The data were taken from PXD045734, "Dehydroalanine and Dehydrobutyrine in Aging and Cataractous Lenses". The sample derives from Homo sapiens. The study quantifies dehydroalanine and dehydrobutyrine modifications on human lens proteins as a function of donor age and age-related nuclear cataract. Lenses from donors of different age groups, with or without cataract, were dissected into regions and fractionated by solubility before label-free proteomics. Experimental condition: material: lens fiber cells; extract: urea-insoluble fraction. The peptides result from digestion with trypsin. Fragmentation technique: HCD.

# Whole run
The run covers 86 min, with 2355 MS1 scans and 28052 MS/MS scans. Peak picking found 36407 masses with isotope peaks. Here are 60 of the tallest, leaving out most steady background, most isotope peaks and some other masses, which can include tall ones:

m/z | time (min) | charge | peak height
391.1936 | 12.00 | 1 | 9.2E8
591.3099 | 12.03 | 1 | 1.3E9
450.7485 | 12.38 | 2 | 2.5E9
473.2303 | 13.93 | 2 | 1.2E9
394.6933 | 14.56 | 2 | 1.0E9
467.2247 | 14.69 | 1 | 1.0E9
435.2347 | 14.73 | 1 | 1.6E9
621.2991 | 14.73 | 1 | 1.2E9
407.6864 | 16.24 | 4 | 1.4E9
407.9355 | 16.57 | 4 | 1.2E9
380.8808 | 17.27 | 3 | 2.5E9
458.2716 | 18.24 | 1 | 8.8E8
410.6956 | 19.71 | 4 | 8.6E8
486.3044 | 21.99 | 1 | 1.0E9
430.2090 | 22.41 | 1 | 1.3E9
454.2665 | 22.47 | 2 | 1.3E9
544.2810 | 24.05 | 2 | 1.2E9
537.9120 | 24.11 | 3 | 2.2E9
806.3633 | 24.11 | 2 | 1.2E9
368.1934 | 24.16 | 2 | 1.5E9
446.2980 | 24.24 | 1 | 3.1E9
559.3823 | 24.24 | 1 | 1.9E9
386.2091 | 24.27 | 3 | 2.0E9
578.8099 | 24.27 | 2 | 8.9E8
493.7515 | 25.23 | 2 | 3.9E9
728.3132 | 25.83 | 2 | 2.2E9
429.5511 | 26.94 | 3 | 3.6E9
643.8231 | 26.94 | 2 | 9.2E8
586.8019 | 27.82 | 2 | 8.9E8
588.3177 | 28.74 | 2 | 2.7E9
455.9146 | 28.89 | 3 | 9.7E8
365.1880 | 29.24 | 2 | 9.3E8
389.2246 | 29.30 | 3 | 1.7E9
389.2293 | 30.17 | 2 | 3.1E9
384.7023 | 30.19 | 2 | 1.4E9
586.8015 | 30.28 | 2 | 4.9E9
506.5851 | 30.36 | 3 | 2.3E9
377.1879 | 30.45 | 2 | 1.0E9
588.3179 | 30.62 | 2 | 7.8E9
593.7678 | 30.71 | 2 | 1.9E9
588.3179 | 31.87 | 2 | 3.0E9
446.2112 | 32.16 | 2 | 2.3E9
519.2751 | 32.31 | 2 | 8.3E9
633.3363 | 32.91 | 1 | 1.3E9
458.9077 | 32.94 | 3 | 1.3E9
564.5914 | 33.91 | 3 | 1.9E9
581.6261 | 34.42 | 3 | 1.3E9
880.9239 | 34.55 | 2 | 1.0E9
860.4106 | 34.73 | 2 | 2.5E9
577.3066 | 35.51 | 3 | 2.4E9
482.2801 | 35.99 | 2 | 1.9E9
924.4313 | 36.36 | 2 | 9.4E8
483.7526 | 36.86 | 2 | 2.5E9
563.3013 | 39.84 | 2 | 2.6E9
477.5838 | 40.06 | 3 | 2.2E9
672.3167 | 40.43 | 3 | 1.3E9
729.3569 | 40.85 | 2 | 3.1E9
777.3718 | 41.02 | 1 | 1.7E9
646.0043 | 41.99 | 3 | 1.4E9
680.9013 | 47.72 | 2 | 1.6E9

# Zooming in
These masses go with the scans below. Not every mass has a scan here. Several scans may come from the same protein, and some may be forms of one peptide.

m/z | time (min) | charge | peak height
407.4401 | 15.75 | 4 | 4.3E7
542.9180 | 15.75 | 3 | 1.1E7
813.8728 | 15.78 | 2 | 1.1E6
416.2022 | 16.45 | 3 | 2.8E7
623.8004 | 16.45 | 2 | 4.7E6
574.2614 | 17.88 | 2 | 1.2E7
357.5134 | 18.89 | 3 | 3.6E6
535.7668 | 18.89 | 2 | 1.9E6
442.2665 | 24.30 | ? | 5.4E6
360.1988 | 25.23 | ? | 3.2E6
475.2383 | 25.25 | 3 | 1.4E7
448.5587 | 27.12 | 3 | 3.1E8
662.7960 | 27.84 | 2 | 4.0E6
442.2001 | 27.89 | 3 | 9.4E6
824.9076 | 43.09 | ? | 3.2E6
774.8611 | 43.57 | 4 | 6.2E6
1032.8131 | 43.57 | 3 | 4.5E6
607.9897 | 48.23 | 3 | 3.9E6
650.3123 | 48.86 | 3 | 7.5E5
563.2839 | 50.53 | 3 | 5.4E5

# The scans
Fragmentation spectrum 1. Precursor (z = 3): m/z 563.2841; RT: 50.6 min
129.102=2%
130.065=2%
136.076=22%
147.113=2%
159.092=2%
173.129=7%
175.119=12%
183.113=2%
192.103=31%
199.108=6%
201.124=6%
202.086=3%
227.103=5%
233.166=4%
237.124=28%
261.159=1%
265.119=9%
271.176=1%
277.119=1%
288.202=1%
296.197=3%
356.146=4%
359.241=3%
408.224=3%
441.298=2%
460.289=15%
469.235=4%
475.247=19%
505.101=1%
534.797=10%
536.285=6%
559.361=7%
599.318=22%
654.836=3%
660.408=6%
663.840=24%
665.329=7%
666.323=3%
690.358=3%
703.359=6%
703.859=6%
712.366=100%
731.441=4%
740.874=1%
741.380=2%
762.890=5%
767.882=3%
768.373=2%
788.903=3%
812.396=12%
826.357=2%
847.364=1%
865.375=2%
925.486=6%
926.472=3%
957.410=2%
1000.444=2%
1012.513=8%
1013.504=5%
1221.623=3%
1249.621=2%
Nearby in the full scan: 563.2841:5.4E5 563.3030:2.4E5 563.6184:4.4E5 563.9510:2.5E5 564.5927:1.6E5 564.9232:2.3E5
Candidate peptides:
* YTPEEIAMATVTALR plus a sodium ion in place of a proton (+21.982 Da), site not determined 90%
From: Fructose-bisphosphate aldolase C (ALDOC, P09972)
Annotated peaks: y1 at 175.119; y2 at 288.202; y3 at 359.241; y4 at 460.289; y5 at 559.361; y6 at 660.408; y7 at 731.441; y11 2+ at 599.318; y12 2+ at 663.840; y13 2+ at 712.366; y13 3+ at 475.247; y14 2+ at 762.890; b2 at 265.119; b7 at 826.357; b8 at 957.410; y2-NH3 at 271.176; y12-H2O 2+ at 654.836; y13-H2O 2+ at 703.359; y13-NH3 2+ at 703.859; a2 at 237.124; internal TV-CO at 173.129; internal TV-H2O at 183.113; internal TP at 199.108; internal TV at 201.124; internal PE at 227.103; Imm-Y at 136.076

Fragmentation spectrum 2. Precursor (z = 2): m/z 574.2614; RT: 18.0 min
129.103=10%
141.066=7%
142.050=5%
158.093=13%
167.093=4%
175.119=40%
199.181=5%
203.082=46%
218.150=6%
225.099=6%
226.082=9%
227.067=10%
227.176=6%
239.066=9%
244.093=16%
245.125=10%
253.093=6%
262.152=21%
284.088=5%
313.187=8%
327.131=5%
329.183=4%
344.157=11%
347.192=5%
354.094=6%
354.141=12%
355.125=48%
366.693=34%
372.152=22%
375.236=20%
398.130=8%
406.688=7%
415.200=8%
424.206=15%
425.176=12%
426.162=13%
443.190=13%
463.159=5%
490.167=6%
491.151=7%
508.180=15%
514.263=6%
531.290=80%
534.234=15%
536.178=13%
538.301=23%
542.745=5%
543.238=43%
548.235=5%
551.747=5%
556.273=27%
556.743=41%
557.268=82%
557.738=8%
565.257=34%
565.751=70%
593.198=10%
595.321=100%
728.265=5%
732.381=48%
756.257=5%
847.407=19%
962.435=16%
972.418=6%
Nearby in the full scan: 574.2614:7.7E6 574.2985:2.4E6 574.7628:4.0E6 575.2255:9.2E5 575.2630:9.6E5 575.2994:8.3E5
Candidate peptides:
* (+57.02)-QDDHGYISR 60%
* QD(+57.02)DHGYISR 10%
* other 30%
These differ only in where the modification sits.
From: Alpha-crystallin A chain (CRYAA, P02489), if the peptide is right
Annotated peaks (first sequence): y1 at 175.119; y2 at 262.152; y3 at 375.236; y4 at 538.301; y5 at 595.321; y6 at 732.381; y6 2+ at 366.693; y7 at 847.407; y7 2+ at 424.206; y8 at 962.435; y2-NH3 at 245.125; y7-H2O 2+ at 415.200; b2-NH3 at 284.088; b3-H2O at 398.130; b4-NH3 at 536.178; b5-NH3 at 593.198; b6-NH3 at 756.257; a1 at 158.093; p-H2O 2+ at 565.257; p-NH3 2+ at 565.751; internal DH-CO at 225.099; internal DH at 253.093

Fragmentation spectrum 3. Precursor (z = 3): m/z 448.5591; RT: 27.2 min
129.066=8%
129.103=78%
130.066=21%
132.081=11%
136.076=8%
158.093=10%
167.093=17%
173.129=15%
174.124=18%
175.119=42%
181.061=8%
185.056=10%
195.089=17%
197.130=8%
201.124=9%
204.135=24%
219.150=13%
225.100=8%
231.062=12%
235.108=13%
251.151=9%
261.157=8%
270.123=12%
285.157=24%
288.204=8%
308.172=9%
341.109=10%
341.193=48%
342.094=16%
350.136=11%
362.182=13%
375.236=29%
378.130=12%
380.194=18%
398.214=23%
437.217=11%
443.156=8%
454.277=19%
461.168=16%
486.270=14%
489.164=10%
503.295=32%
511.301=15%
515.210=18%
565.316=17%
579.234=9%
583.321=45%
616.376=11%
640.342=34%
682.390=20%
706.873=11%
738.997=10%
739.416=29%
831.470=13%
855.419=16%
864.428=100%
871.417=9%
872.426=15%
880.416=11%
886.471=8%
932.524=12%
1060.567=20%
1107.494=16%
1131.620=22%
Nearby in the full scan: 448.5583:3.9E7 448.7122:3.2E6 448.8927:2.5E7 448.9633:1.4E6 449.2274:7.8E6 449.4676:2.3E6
Candidate peptides:
* (+57.02)-VQDDFVEIHGK 75%
* other 25%
From: Alpha-crystallin A chain (CRYAA, P02489), if the peptide is right
Annotated peaks: y2 at 204.135; y3 at 341.193; y4 at 454.277; y5 at 583.321; y6 at 682.390; b2 at 285.157; b4 at 515.210; y5-H2O at 565.316; a1 at 129.103; internal IHG at 308.172; internal EIH-H2O at 362.182; internal DDF at 378.130; internal EIH at 380.194; internal EIHG at 437.217

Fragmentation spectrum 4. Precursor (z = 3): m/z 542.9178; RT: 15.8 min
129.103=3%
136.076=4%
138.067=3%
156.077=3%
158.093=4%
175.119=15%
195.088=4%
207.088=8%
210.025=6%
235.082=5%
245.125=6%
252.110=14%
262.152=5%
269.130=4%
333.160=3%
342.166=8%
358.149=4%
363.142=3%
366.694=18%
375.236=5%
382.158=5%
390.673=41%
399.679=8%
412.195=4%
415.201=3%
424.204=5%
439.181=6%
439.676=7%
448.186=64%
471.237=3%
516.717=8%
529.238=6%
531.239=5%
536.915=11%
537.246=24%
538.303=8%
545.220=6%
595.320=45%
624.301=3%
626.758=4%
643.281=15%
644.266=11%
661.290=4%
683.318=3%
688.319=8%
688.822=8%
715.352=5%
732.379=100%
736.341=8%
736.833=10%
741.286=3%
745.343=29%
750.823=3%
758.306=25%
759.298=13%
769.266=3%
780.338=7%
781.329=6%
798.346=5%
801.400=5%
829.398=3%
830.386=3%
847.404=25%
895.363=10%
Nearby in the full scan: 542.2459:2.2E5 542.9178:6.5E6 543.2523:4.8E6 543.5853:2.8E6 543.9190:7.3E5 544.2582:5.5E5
Candidate peptides:
* HNERQDDHGYISR 99%
From: Alpha-crystallin A chain (CRYAA, P02489)
Annotated peaks: y1 at 175.119; y2 at 262.152; y3 at 375.236; y4 at 538.303; y5 at 595.320; y6 at 732.379; y6 2+ at 366.694; y7 at 847.404; y7 2+ at 424.204; y11 2+ at 688.319; y12 2+ at 745.343; b2 at 252.110; b4 at 537.246; b4 2+ at 269.130; b5 2+ at 333.160; b6 at 780.338; b6 2+ at 390.673; b7 at 895.363; b7 2+ at 448.186; b8 2+ at 516.717; b9 2+ at 545.220; b10 2+ at 626.758; y1-NH3 at 158.093; y2-NH3 at 245.125; y6-NH3 at 715.352; y7-H2O at 829.398; y7-NH3 at 830.386; y7-H2O 2+ at 415.201; y12-H2O 2+ at 736.341; y12-NH3 2+ at 736.833; b2-NH3 at 235.082; b3-H2O at 363.142; b6-NH3 2+ at 382.158; b7-H2O 2+ at 439.181; b7-NH3 2+ at 439.676; p-H2O 3+ at 536.915; internal HG at 195.088; internal HGY at 358.149; internal HGYI at 471.237; internal ERQD at 529.238; Imm-Y at 136.076; y11 2+ 13C at 688.822

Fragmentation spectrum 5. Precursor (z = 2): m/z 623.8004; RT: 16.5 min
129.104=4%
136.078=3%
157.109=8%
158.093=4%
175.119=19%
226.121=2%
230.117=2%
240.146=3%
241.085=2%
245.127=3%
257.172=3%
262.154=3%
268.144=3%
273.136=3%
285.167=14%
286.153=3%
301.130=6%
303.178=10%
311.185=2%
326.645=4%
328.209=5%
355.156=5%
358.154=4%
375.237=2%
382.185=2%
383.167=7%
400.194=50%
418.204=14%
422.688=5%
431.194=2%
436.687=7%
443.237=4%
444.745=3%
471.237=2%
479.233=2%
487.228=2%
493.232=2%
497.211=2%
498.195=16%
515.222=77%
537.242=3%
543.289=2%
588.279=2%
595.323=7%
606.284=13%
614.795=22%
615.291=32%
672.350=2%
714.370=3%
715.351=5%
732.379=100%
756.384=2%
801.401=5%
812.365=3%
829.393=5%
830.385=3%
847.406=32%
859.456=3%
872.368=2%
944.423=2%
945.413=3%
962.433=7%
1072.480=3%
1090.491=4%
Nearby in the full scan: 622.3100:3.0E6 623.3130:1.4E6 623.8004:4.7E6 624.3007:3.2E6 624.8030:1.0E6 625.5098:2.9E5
Against scan 4, this peptide measures about 380.15 Da lighter. The peaks in common include scan 4's y1, y2, y3, y5, y6 and y7. Shifted by that mass, divided by the ion's charge: that scan's b6 to 400.194 (b3 here), b7 to 515.222 (b4 here), b8 2+ to 326.645 (b5 2+ here), b9 2+ to 355.156 (b6 2+ here), b10 2+ to 436.687 (b7 2+ here).
Candidate peptides:
* RQDDHGYISR 99%
From: Alpha-crystallin A chain (CRYAA, P02489)
Annotated peaks: y1 at 175.119; y2 at 262.154; y3 at 375.237; y5 at 595.323; y6 at 732.379; y7 at 847.406; y8 at 962.433; y9 at 1090.491; b2 at 285.167; b3 at 400.194; b4 at 515.222; b5 2+ at 326.645; b6 2+ at 355.156; b7 at 872.368; b7 2+ at 436.687; b8 2+ at 493.232; b9 at 1072.480; y1-H2O at 157.109; y1-NH3 at 158.093; y2-NH3 at 245.127; y6-H2O at 714.370; y6-NH3 at 715.351; y7-H2O at 829.393; y7-NH3 at 830.385; y8-H2O at 944.423; y8-NH3 at 945.413; y9-NH3 2+ at 537.242; b2-NH3 at 268.144; b3-H2O at 382.185; b3-NH3 at 383.167; b4-H2O at 497.211; b4-NH3 at 498.195; a2 at 257.172; a4 at 487.228; p-H2O 2+ at 614.795; p-NH3 2+ at 615.291; internal HGY at 358.154; internal HGYI at 471.237; Imm-Y at 136.078

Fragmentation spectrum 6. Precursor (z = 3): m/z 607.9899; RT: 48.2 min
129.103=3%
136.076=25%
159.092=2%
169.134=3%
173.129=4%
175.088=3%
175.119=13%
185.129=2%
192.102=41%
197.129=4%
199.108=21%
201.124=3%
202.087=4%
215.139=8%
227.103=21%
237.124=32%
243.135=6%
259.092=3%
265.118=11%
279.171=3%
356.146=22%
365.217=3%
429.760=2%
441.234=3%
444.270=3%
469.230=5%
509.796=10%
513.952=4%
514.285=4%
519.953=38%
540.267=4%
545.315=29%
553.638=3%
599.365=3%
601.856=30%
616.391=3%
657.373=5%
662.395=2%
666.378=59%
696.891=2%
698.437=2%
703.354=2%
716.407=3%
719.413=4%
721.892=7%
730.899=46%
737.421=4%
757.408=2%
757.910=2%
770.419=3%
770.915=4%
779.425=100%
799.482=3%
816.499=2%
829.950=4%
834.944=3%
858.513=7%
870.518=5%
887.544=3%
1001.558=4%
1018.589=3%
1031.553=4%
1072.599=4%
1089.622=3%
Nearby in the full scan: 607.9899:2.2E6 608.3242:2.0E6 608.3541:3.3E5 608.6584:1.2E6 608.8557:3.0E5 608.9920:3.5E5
Against scan 1, the neutral mass is about 134.12 Da heavier. The peaks in common include scan 1's b2 and y1. Shifted by that mass, divided by the ion's charge: that scan's y11 2+ to 666.378 (y12 2+ here), y12 2+ to 730.899 (y13 2+ here), y13 2+ to 779.425 (y14 2+ here), y13 3+ to 519.953 (y14 3+ here), y14 2+ to 829.950 (y15 2+ here).
Candidate peptides:
* YTPEEIAMATVTALRR 99%
From: Fructose-bisphosphate aldolase C (ALDOC, P09972)
Annotated peaks: y1 at 175.119; y5 at 616.391; y7 at 816.499; y8 at 887.544; y9 at 1018.589; y9 2+ at 509.796; y10 at 1089.622; y10 2+ at 545.315; y11 2+ at 601.856; y12 2+ at 666.378; y13 2+ at 730.899; y14 2+ at 779.425; y14 3+ at 519.953; y15 2+ at 829.950; y15 3+ at 553.638; b2 at 265.118; y5-NH3 at 599.365; y6-NH3 at 698.437; y7-NH3 at 799.482; y8-NH3 at 870.518; y9-NH3 at 1001.558; y10-NH3 at 1072.599; y12-H2O 2+ at 657.373; y13-H2O 2+ at 721.892; y14-H2O 2+ at 770.419; y14-NH3 2+ at 770.915; a2 at 237.124; internal TV-CO at 173.129; internal IA at 185.129; internal TP at 199.108; internal TV at 201.124; internal EI-CO at 215.139; internal PE at 227.103; internal EI at 243.135; internal EE at 259.092; internal PEE at 356.146; internal PEEI at 469.230; internal PEEIA at 540.267; Imm-Y at 136.076

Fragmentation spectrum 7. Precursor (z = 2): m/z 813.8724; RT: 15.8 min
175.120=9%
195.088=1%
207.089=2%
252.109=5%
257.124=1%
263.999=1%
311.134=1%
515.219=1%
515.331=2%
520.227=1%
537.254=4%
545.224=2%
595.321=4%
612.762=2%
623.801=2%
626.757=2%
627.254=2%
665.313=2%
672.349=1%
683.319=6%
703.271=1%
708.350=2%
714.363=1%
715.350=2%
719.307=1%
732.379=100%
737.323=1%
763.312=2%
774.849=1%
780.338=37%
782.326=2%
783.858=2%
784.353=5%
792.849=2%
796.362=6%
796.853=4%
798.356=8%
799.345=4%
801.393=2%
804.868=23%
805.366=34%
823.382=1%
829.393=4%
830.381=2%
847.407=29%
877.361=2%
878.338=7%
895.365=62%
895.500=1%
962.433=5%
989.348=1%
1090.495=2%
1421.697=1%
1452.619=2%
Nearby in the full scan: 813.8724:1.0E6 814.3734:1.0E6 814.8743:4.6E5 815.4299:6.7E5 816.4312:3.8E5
The same neutral mass as scan 4, in a different charge state and at about the same time. Recurring here: scan 4's b6, b7, b9 2+, b10 2+, y1, y5, y6 and y7.
Candidate peptides:
* HNERQDDHGYISR 99%
From: Alpha-crystallin A chain (CRYAA, P02489)
Annotated peaks: y1 at 175.120; y5 at 595.321; y6 at 732.379; y7 at 847.407; y8 at 962.433; y9 at 1090.495; y10 2+ at 623.801; b2 at 252.109; b4 at 537.254; b5 at 665.313; b6 at 780.338; b7 at 895.365; b9 2+ at 545.224; b10 2+ at 626.757; b12 at 1452.619; y6-H2O at 714.363; y6-NH3 at 715.350; y7-H2O at 829.393; y7-NH3 at 830.381; b4-NH3 at 520.227; b6-NH3 at 763.312; b7-H2O at 877.361; b7-NH3 at 878.338; p-H2O 2+ at 804.868; p-NH3 2+ at 805.366; internal HG at 195.088; internal RQDD at 515.219; b10 2+ 13C at 627.254

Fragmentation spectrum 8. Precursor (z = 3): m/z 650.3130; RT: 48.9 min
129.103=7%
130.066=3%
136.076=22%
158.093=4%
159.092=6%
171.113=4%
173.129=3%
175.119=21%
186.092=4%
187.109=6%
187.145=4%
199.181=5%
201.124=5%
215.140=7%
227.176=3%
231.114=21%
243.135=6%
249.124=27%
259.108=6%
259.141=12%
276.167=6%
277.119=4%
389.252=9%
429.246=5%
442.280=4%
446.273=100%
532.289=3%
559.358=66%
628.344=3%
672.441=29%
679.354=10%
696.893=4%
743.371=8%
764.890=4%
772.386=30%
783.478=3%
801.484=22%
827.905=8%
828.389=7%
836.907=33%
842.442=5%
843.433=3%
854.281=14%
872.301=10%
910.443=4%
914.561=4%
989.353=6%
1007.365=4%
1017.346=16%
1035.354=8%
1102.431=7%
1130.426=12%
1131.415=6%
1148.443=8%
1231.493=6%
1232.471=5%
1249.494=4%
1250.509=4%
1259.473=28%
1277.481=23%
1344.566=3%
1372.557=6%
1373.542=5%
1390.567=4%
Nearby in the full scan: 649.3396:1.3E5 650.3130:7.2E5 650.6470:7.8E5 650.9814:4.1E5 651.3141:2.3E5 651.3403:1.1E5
Candidate peptides:
* EFEGEEEYLEILGITR + a sodium ion in place of a proton (+21.982 Da) (site open) 90%
From: Limbic system-associated membrane protein (LSAMP, Q13449)
Annotated peaks: y1 at 175.119; y2 at 276.167; y3 at 389.252; y4 at 446.273; y5 at 559.358; y6 at 672.441; y7 at 801.484; y8 at 914.561; y11 2+ at 679.354; y13 2+ at 772.386; y14 2+ at 836.907; y15 2+ at 910.443; b2 at 277.119; b7 at 872.301; b8 at 1035.354; b9 at 1148.443; b10 at 1277.481; b11 at 1390.567; y1-NH3 at 158.093; y2-NH3 at 259.141; y4-NH3 at 429.246; y7-H2O at 783.478; y14-H2O 2+ at 827.905; y14-NH3 2+ at 828.389; b2-H2O at 259.108; b7-H2O at 854.281; b8-H2O at 1017.346; b9-H2O at 1130.426; b10-H2O at 1259.473; b11-H2O at 1372.557; a2 at 249.124; a8 at 1007.365; a10 at 1249.494; internal LG at 171.113; internal IT-CO at 187.145; internal IL-CO at 199.181; internal IT at 215.140; internal IL at 227.176; internal LE at 243.135; Imm-Y at 136.076

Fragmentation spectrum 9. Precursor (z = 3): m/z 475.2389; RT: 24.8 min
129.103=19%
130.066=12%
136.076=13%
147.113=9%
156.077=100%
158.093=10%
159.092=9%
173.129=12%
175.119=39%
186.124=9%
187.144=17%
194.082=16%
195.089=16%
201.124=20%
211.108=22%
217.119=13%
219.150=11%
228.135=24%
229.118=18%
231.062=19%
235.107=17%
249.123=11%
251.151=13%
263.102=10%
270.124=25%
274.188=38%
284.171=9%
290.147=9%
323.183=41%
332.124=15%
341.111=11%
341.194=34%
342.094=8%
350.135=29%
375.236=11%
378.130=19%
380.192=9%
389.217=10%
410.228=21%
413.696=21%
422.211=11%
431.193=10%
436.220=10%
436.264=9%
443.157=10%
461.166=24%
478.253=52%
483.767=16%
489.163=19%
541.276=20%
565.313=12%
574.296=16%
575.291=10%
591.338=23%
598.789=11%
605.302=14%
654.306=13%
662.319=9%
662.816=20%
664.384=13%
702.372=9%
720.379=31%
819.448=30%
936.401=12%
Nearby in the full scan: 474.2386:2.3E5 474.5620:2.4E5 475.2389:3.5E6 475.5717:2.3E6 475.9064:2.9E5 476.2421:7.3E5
Candidate peptides:
* VQDDFVEIHGKH 99%
From: Alpha-crystallin A chain (CRYAA, P02489)
Annotated peaks: y1 at 156.077; y2 at 284.171; y3 at 341.194; y4 at 478.253; y5 at 591.338; y6 at 720.379; y7 at 819.448; y7 2+ at 410.228; y8 2+ at 483.767; y9 2+ at 541.276; y10 2+ at 598.789; y11 2+ at 662.816; b2 at 228.135; y3-H2O at 323.183; y6-H2O at 702.372; y11-NH3 2+ at 654.306; b2-NH3 at 211.108; internal DDF at 378.130; internal EIH at 380.192

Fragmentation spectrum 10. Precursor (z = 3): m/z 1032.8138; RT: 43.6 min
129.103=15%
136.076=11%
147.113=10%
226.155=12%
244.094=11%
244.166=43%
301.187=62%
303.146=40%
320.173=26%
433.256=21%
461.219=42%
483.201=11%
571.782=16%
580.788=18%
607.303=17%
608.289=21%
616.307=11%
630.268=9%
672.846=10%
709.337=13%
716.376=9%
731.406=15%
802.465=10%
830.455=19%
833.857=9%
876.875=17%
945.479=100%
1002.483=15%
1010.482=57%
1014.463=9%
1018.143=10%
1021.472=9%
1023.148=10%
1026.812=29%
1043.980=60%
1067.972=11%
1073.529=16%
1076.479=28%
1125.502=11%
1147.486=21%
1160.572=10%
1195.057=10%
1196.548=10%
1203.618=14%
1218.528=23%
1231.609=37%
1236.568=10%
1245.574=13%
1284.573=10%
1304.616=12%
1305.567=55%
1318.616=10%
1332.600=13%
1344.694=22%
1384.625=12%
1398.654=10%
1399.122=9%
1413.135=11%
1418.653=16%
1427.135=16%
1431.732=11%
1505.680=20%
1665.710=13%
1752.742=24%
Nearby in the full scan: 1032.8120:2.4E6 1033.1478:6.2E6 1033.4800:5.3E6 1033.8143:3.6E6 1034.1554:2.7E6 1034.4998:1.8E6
Candidate peptides:
* YRLPSNVDQSALSC(+57.02)SLSADGMLTFC(+57.02)GPK with a sodium ion in place of a proton (+21.982 Da) (unlocalised) 90%
From: Alpha-crystallin A chain (CRYAA, P02489)
Annotated peaks: y1 at 147.113; y2 at 244.166; y3 at 301.187; y4 at 461.219; y5 at 608.289; y6 at 709.337; y9 at 1010.482; y10 at 1147.486; y11 at 1218.528; y12 at 1305.567; y13 at 1418.653; y14 at 1505.680; y15 at 1665.710; y16 at 1752.742; y16 2+ at 876.875; y20 2+ at 1076.479; y25 2+ at 1332.600; b2 at 320.173; b3 at 433.256; b7 at 830.455; b8 at 945.479; b9 at 1073.529; b10 at 1160.572; b10 2+ at 580.788; b11 at 1231.609; b11 2+ at 616.307; b12 at 1344.694; b12 2+ at 672.846; b13 at 1431.732; b19 2+ at 1043.980; b24 2+ at 1318.616; b26 2+ at 1427.135; y1-H2O at 129.103; y2-H2O at 226.155; y20-NH3 2+ at 1067.972; b2-NH3 at 303.146; b10-H2O 2+ at 571.782; b11-H2O 2+ at 607.303; b23-NH3 2+ at 1236.568; a11 at 1203.618; p-H2O 3+ at 1026.812; internal DQ at 244.094; Imm-Y at 136.076

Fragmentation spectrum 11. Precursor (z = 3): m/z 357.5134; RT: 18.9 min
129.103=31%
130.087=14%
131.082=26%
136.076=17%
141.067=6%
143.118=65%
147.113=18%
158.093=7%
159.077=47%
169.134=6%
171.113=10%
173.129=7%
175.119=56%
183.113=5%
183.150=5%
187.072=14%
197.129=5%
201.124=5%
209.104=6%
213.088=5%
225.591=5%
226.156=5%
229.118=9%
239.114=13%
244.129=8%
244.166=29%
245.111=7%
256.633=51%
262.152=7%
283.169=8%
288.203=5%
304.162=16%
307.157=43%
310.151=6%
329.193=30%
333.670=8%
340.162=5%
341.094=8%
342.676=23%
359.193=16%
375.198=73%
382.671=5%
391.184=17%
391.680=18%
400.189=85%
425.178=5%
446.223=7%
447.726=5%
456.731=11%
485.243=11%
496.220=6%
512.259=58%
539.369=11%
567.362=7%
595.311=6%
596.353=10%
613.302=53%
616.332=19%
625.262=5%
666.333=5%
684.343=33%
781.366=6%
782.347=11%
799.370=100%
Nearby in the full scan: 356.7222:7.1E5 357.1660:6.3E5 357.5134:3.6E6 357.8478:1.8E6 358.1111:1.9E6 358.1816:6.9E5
Candidate peptides:
* TGLDATHAER 99%
From: Alpha-crystallin A chain (CRYAA, P02489)
Annotated peaks: y1 at 175.119; y2 at 304.162; y3 at 375.198; y4 at 512.259; y4 2+ at 256.633; y5 at 613.302; y5 2+ at 307.157; y6 at 684.343; y6 2+ at 342.676; y7 at 799.370; y7 2+ at 400.189; y8 2+ at 456.731; y9 2+ at 485.243; b2 at 159.077; y1-NH3 at 158.093; y6-H2O at 666.333; y6-H2O 2+ at 333.670; y7-H2O at 781.366; y7-NH3 at 782.347; y7-H2O 2+ at 391.184; y7-NH3 2+ at 391.680; y8-H2O 2+ at 447.726; b2-H2O at 141.067; a2 at 131.082; a3 at 244.166; internal GL-CO at 143.118; internal GL at 171.113; internal DA at 187.072; internal LD-CO at 201.124; internal HA at 209.104; internal LD at 229.118; internal TH at 239.114; internal ATH at 310.151; internal DATH at 425.178

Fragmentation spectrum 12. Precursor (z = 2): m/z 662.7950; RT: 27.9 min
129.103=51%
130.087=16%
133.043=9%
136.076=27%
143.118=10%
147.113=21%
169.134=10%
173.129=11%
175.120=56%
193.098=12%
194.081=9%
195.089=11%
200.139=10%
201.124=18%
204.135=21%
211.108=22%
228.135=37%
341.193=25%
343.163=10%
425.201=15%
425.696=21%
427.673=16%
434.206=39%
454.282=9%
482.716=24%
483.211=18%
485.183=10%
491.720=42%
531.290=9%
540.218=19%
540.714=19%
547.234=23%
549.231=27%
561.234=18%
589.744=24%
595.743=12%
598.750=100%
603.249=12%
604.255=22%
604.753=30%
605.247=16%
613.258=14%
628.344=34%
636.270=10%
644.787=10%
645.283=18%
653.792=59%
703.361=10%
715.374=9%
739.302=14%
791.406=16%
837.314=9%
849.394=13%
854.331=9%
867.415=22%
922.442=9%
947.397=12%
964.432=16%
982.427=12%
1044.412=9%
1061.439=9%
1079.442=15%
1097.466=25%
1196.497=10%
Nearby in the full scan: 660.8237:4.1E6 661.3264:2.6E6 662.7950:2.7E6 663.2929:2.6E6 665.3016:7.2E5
Compared with scan 9, the neutral mass is about 99.12 Da lighter. Recurring here: scan 9's b2. Moved by the same mass, divided by the ion's charge: scan 9's y8 2+ to 434.206 (y7 2+ here), y9 2+ to 491.720 (y8 2+ here), y10 2+ to 549.231 (y9 2+ here), y11 2+ to 613.258 (y10 2+ here).
Candidate peptides:
* VQDDFVEIHGK + a calcium ion in place of two protons (+37.947 Da) (site open) 90%
From: Alpha-crystallin A chain (CRYAA, P02489)
Annotated peaks: y1 at 147.113; y2 at 204.135; y3 at 341.193; y4 at 454.282; y7 at 867.415; y7 2+ at 434.206; y8 at 982.427; y8 2+ at 491.720; y9 at 1097.466; y9 2+ at 549.231; y10 2+ at 613.258; b2 at 228.135; b3 at 343.163; b9 2+ at 561.234; b10 2+ at 589.744; y1-H2O at 129.103; y1-NH3 at 130.087; y5-H2O at 603.249; y7-H2O at 849.394; y7-H2O 2+ at 425.201; y7-NH3 2+ at 425.696; y8-H2O at 964.432; y8-H2O 2+ at 482.716; y8-NH3 2+ at 483.211; y9-H2O at 1079.442; y9-NH3 2+ at 540.714; y10-H2O 2+ at 604.255; y10-NH3 2+ at 604.753; b2-NH3 at 211.108; a2 at 200.139; p-H2O 2+ at 653.792; internal HG at 195.089

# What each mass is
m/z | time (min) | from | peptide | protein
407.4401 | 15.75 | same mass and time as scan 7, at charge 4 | HNERQDDHGYISR | CRYAA
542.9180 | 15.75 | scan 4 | HNERQDDHGYISR | CRYAA
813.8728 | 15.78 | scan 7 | HNERQDDHGYISR | CRYAA
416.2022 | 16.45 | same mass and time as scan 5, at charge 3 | RQDDHGYISR | CRYAA
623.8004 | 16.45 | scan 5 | RQDDHGYISR | CRYAA
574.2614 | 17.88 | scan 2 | (+57.02)-QDDHGYISR (uncertain) | CRYAA, if the peptide is right
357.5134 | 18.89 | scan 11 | TGLDATHAER | CRYAA
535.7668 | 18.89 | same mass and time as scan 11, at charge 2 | TGLDATHAER | CRYAA
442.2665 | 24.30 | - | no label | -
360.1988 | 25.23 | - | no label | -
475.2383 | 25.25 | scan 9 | VQDDFVEIHGKH | CRYAA
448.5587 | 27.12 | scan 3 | (+57.02)-VQDDFVEIHGK (uncertain) | CRYAA, if the peptide is right
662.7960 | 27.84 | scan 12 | VQDDFVEIHGK plus a calcium ion in place of two protons (+37.947 Da), site not determined | CRYAA
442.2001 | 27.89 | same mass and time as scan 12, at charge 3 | VQDDFVEIHGK, carrying a calcium ion in place of two protons (+37.947 Da) at an undetermined site | CRYAA
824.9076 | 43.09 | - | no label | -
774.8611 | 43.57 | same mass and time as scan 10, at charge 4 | YRLPSNVDQSALSC(+57.02)SLSADGMLTFC(+57.02)GPK and a sodium ion in place of a proton (+21.982 Da), position not fixed by the fragments | CRYAA
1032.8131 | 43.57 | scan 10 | YRLPSNVDQSALSC(+57.02)SLSADGMLTFC(+57.02)GPK with a sodium ion in place of a proton (+21.982 Da) (unlocalised) | CRYAA
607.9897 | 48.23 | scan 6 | YTPEEIAMATVTALRR | ALDOC
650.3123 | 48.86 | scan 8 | EFEGEEEYLEILGITR with a sodium ion in place of a proton (+21.982 Da) (unlocalised) | LSAMP
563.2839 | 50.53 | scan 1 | YTPEEIAMATVTALR plus a sodium ion in place of a proton (+21.982 Da), site not determined | ALDOC

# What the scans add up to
- Scans 1 and 6: 2 peptides of Fructose-bisphosphate aldolase C (ALDOC, P09972). These scans cover residues 244-259 of its 364 residues.
- Scans 4, 5, 7, 9, 10, 11 and 12: 6 peptides of Alpha-crystallin A chain (CRYAA, P02489). These scans cover residues 89-112, 118-145 and 148-157 of its 173 residues. Scans 2 and 3 may belong here too.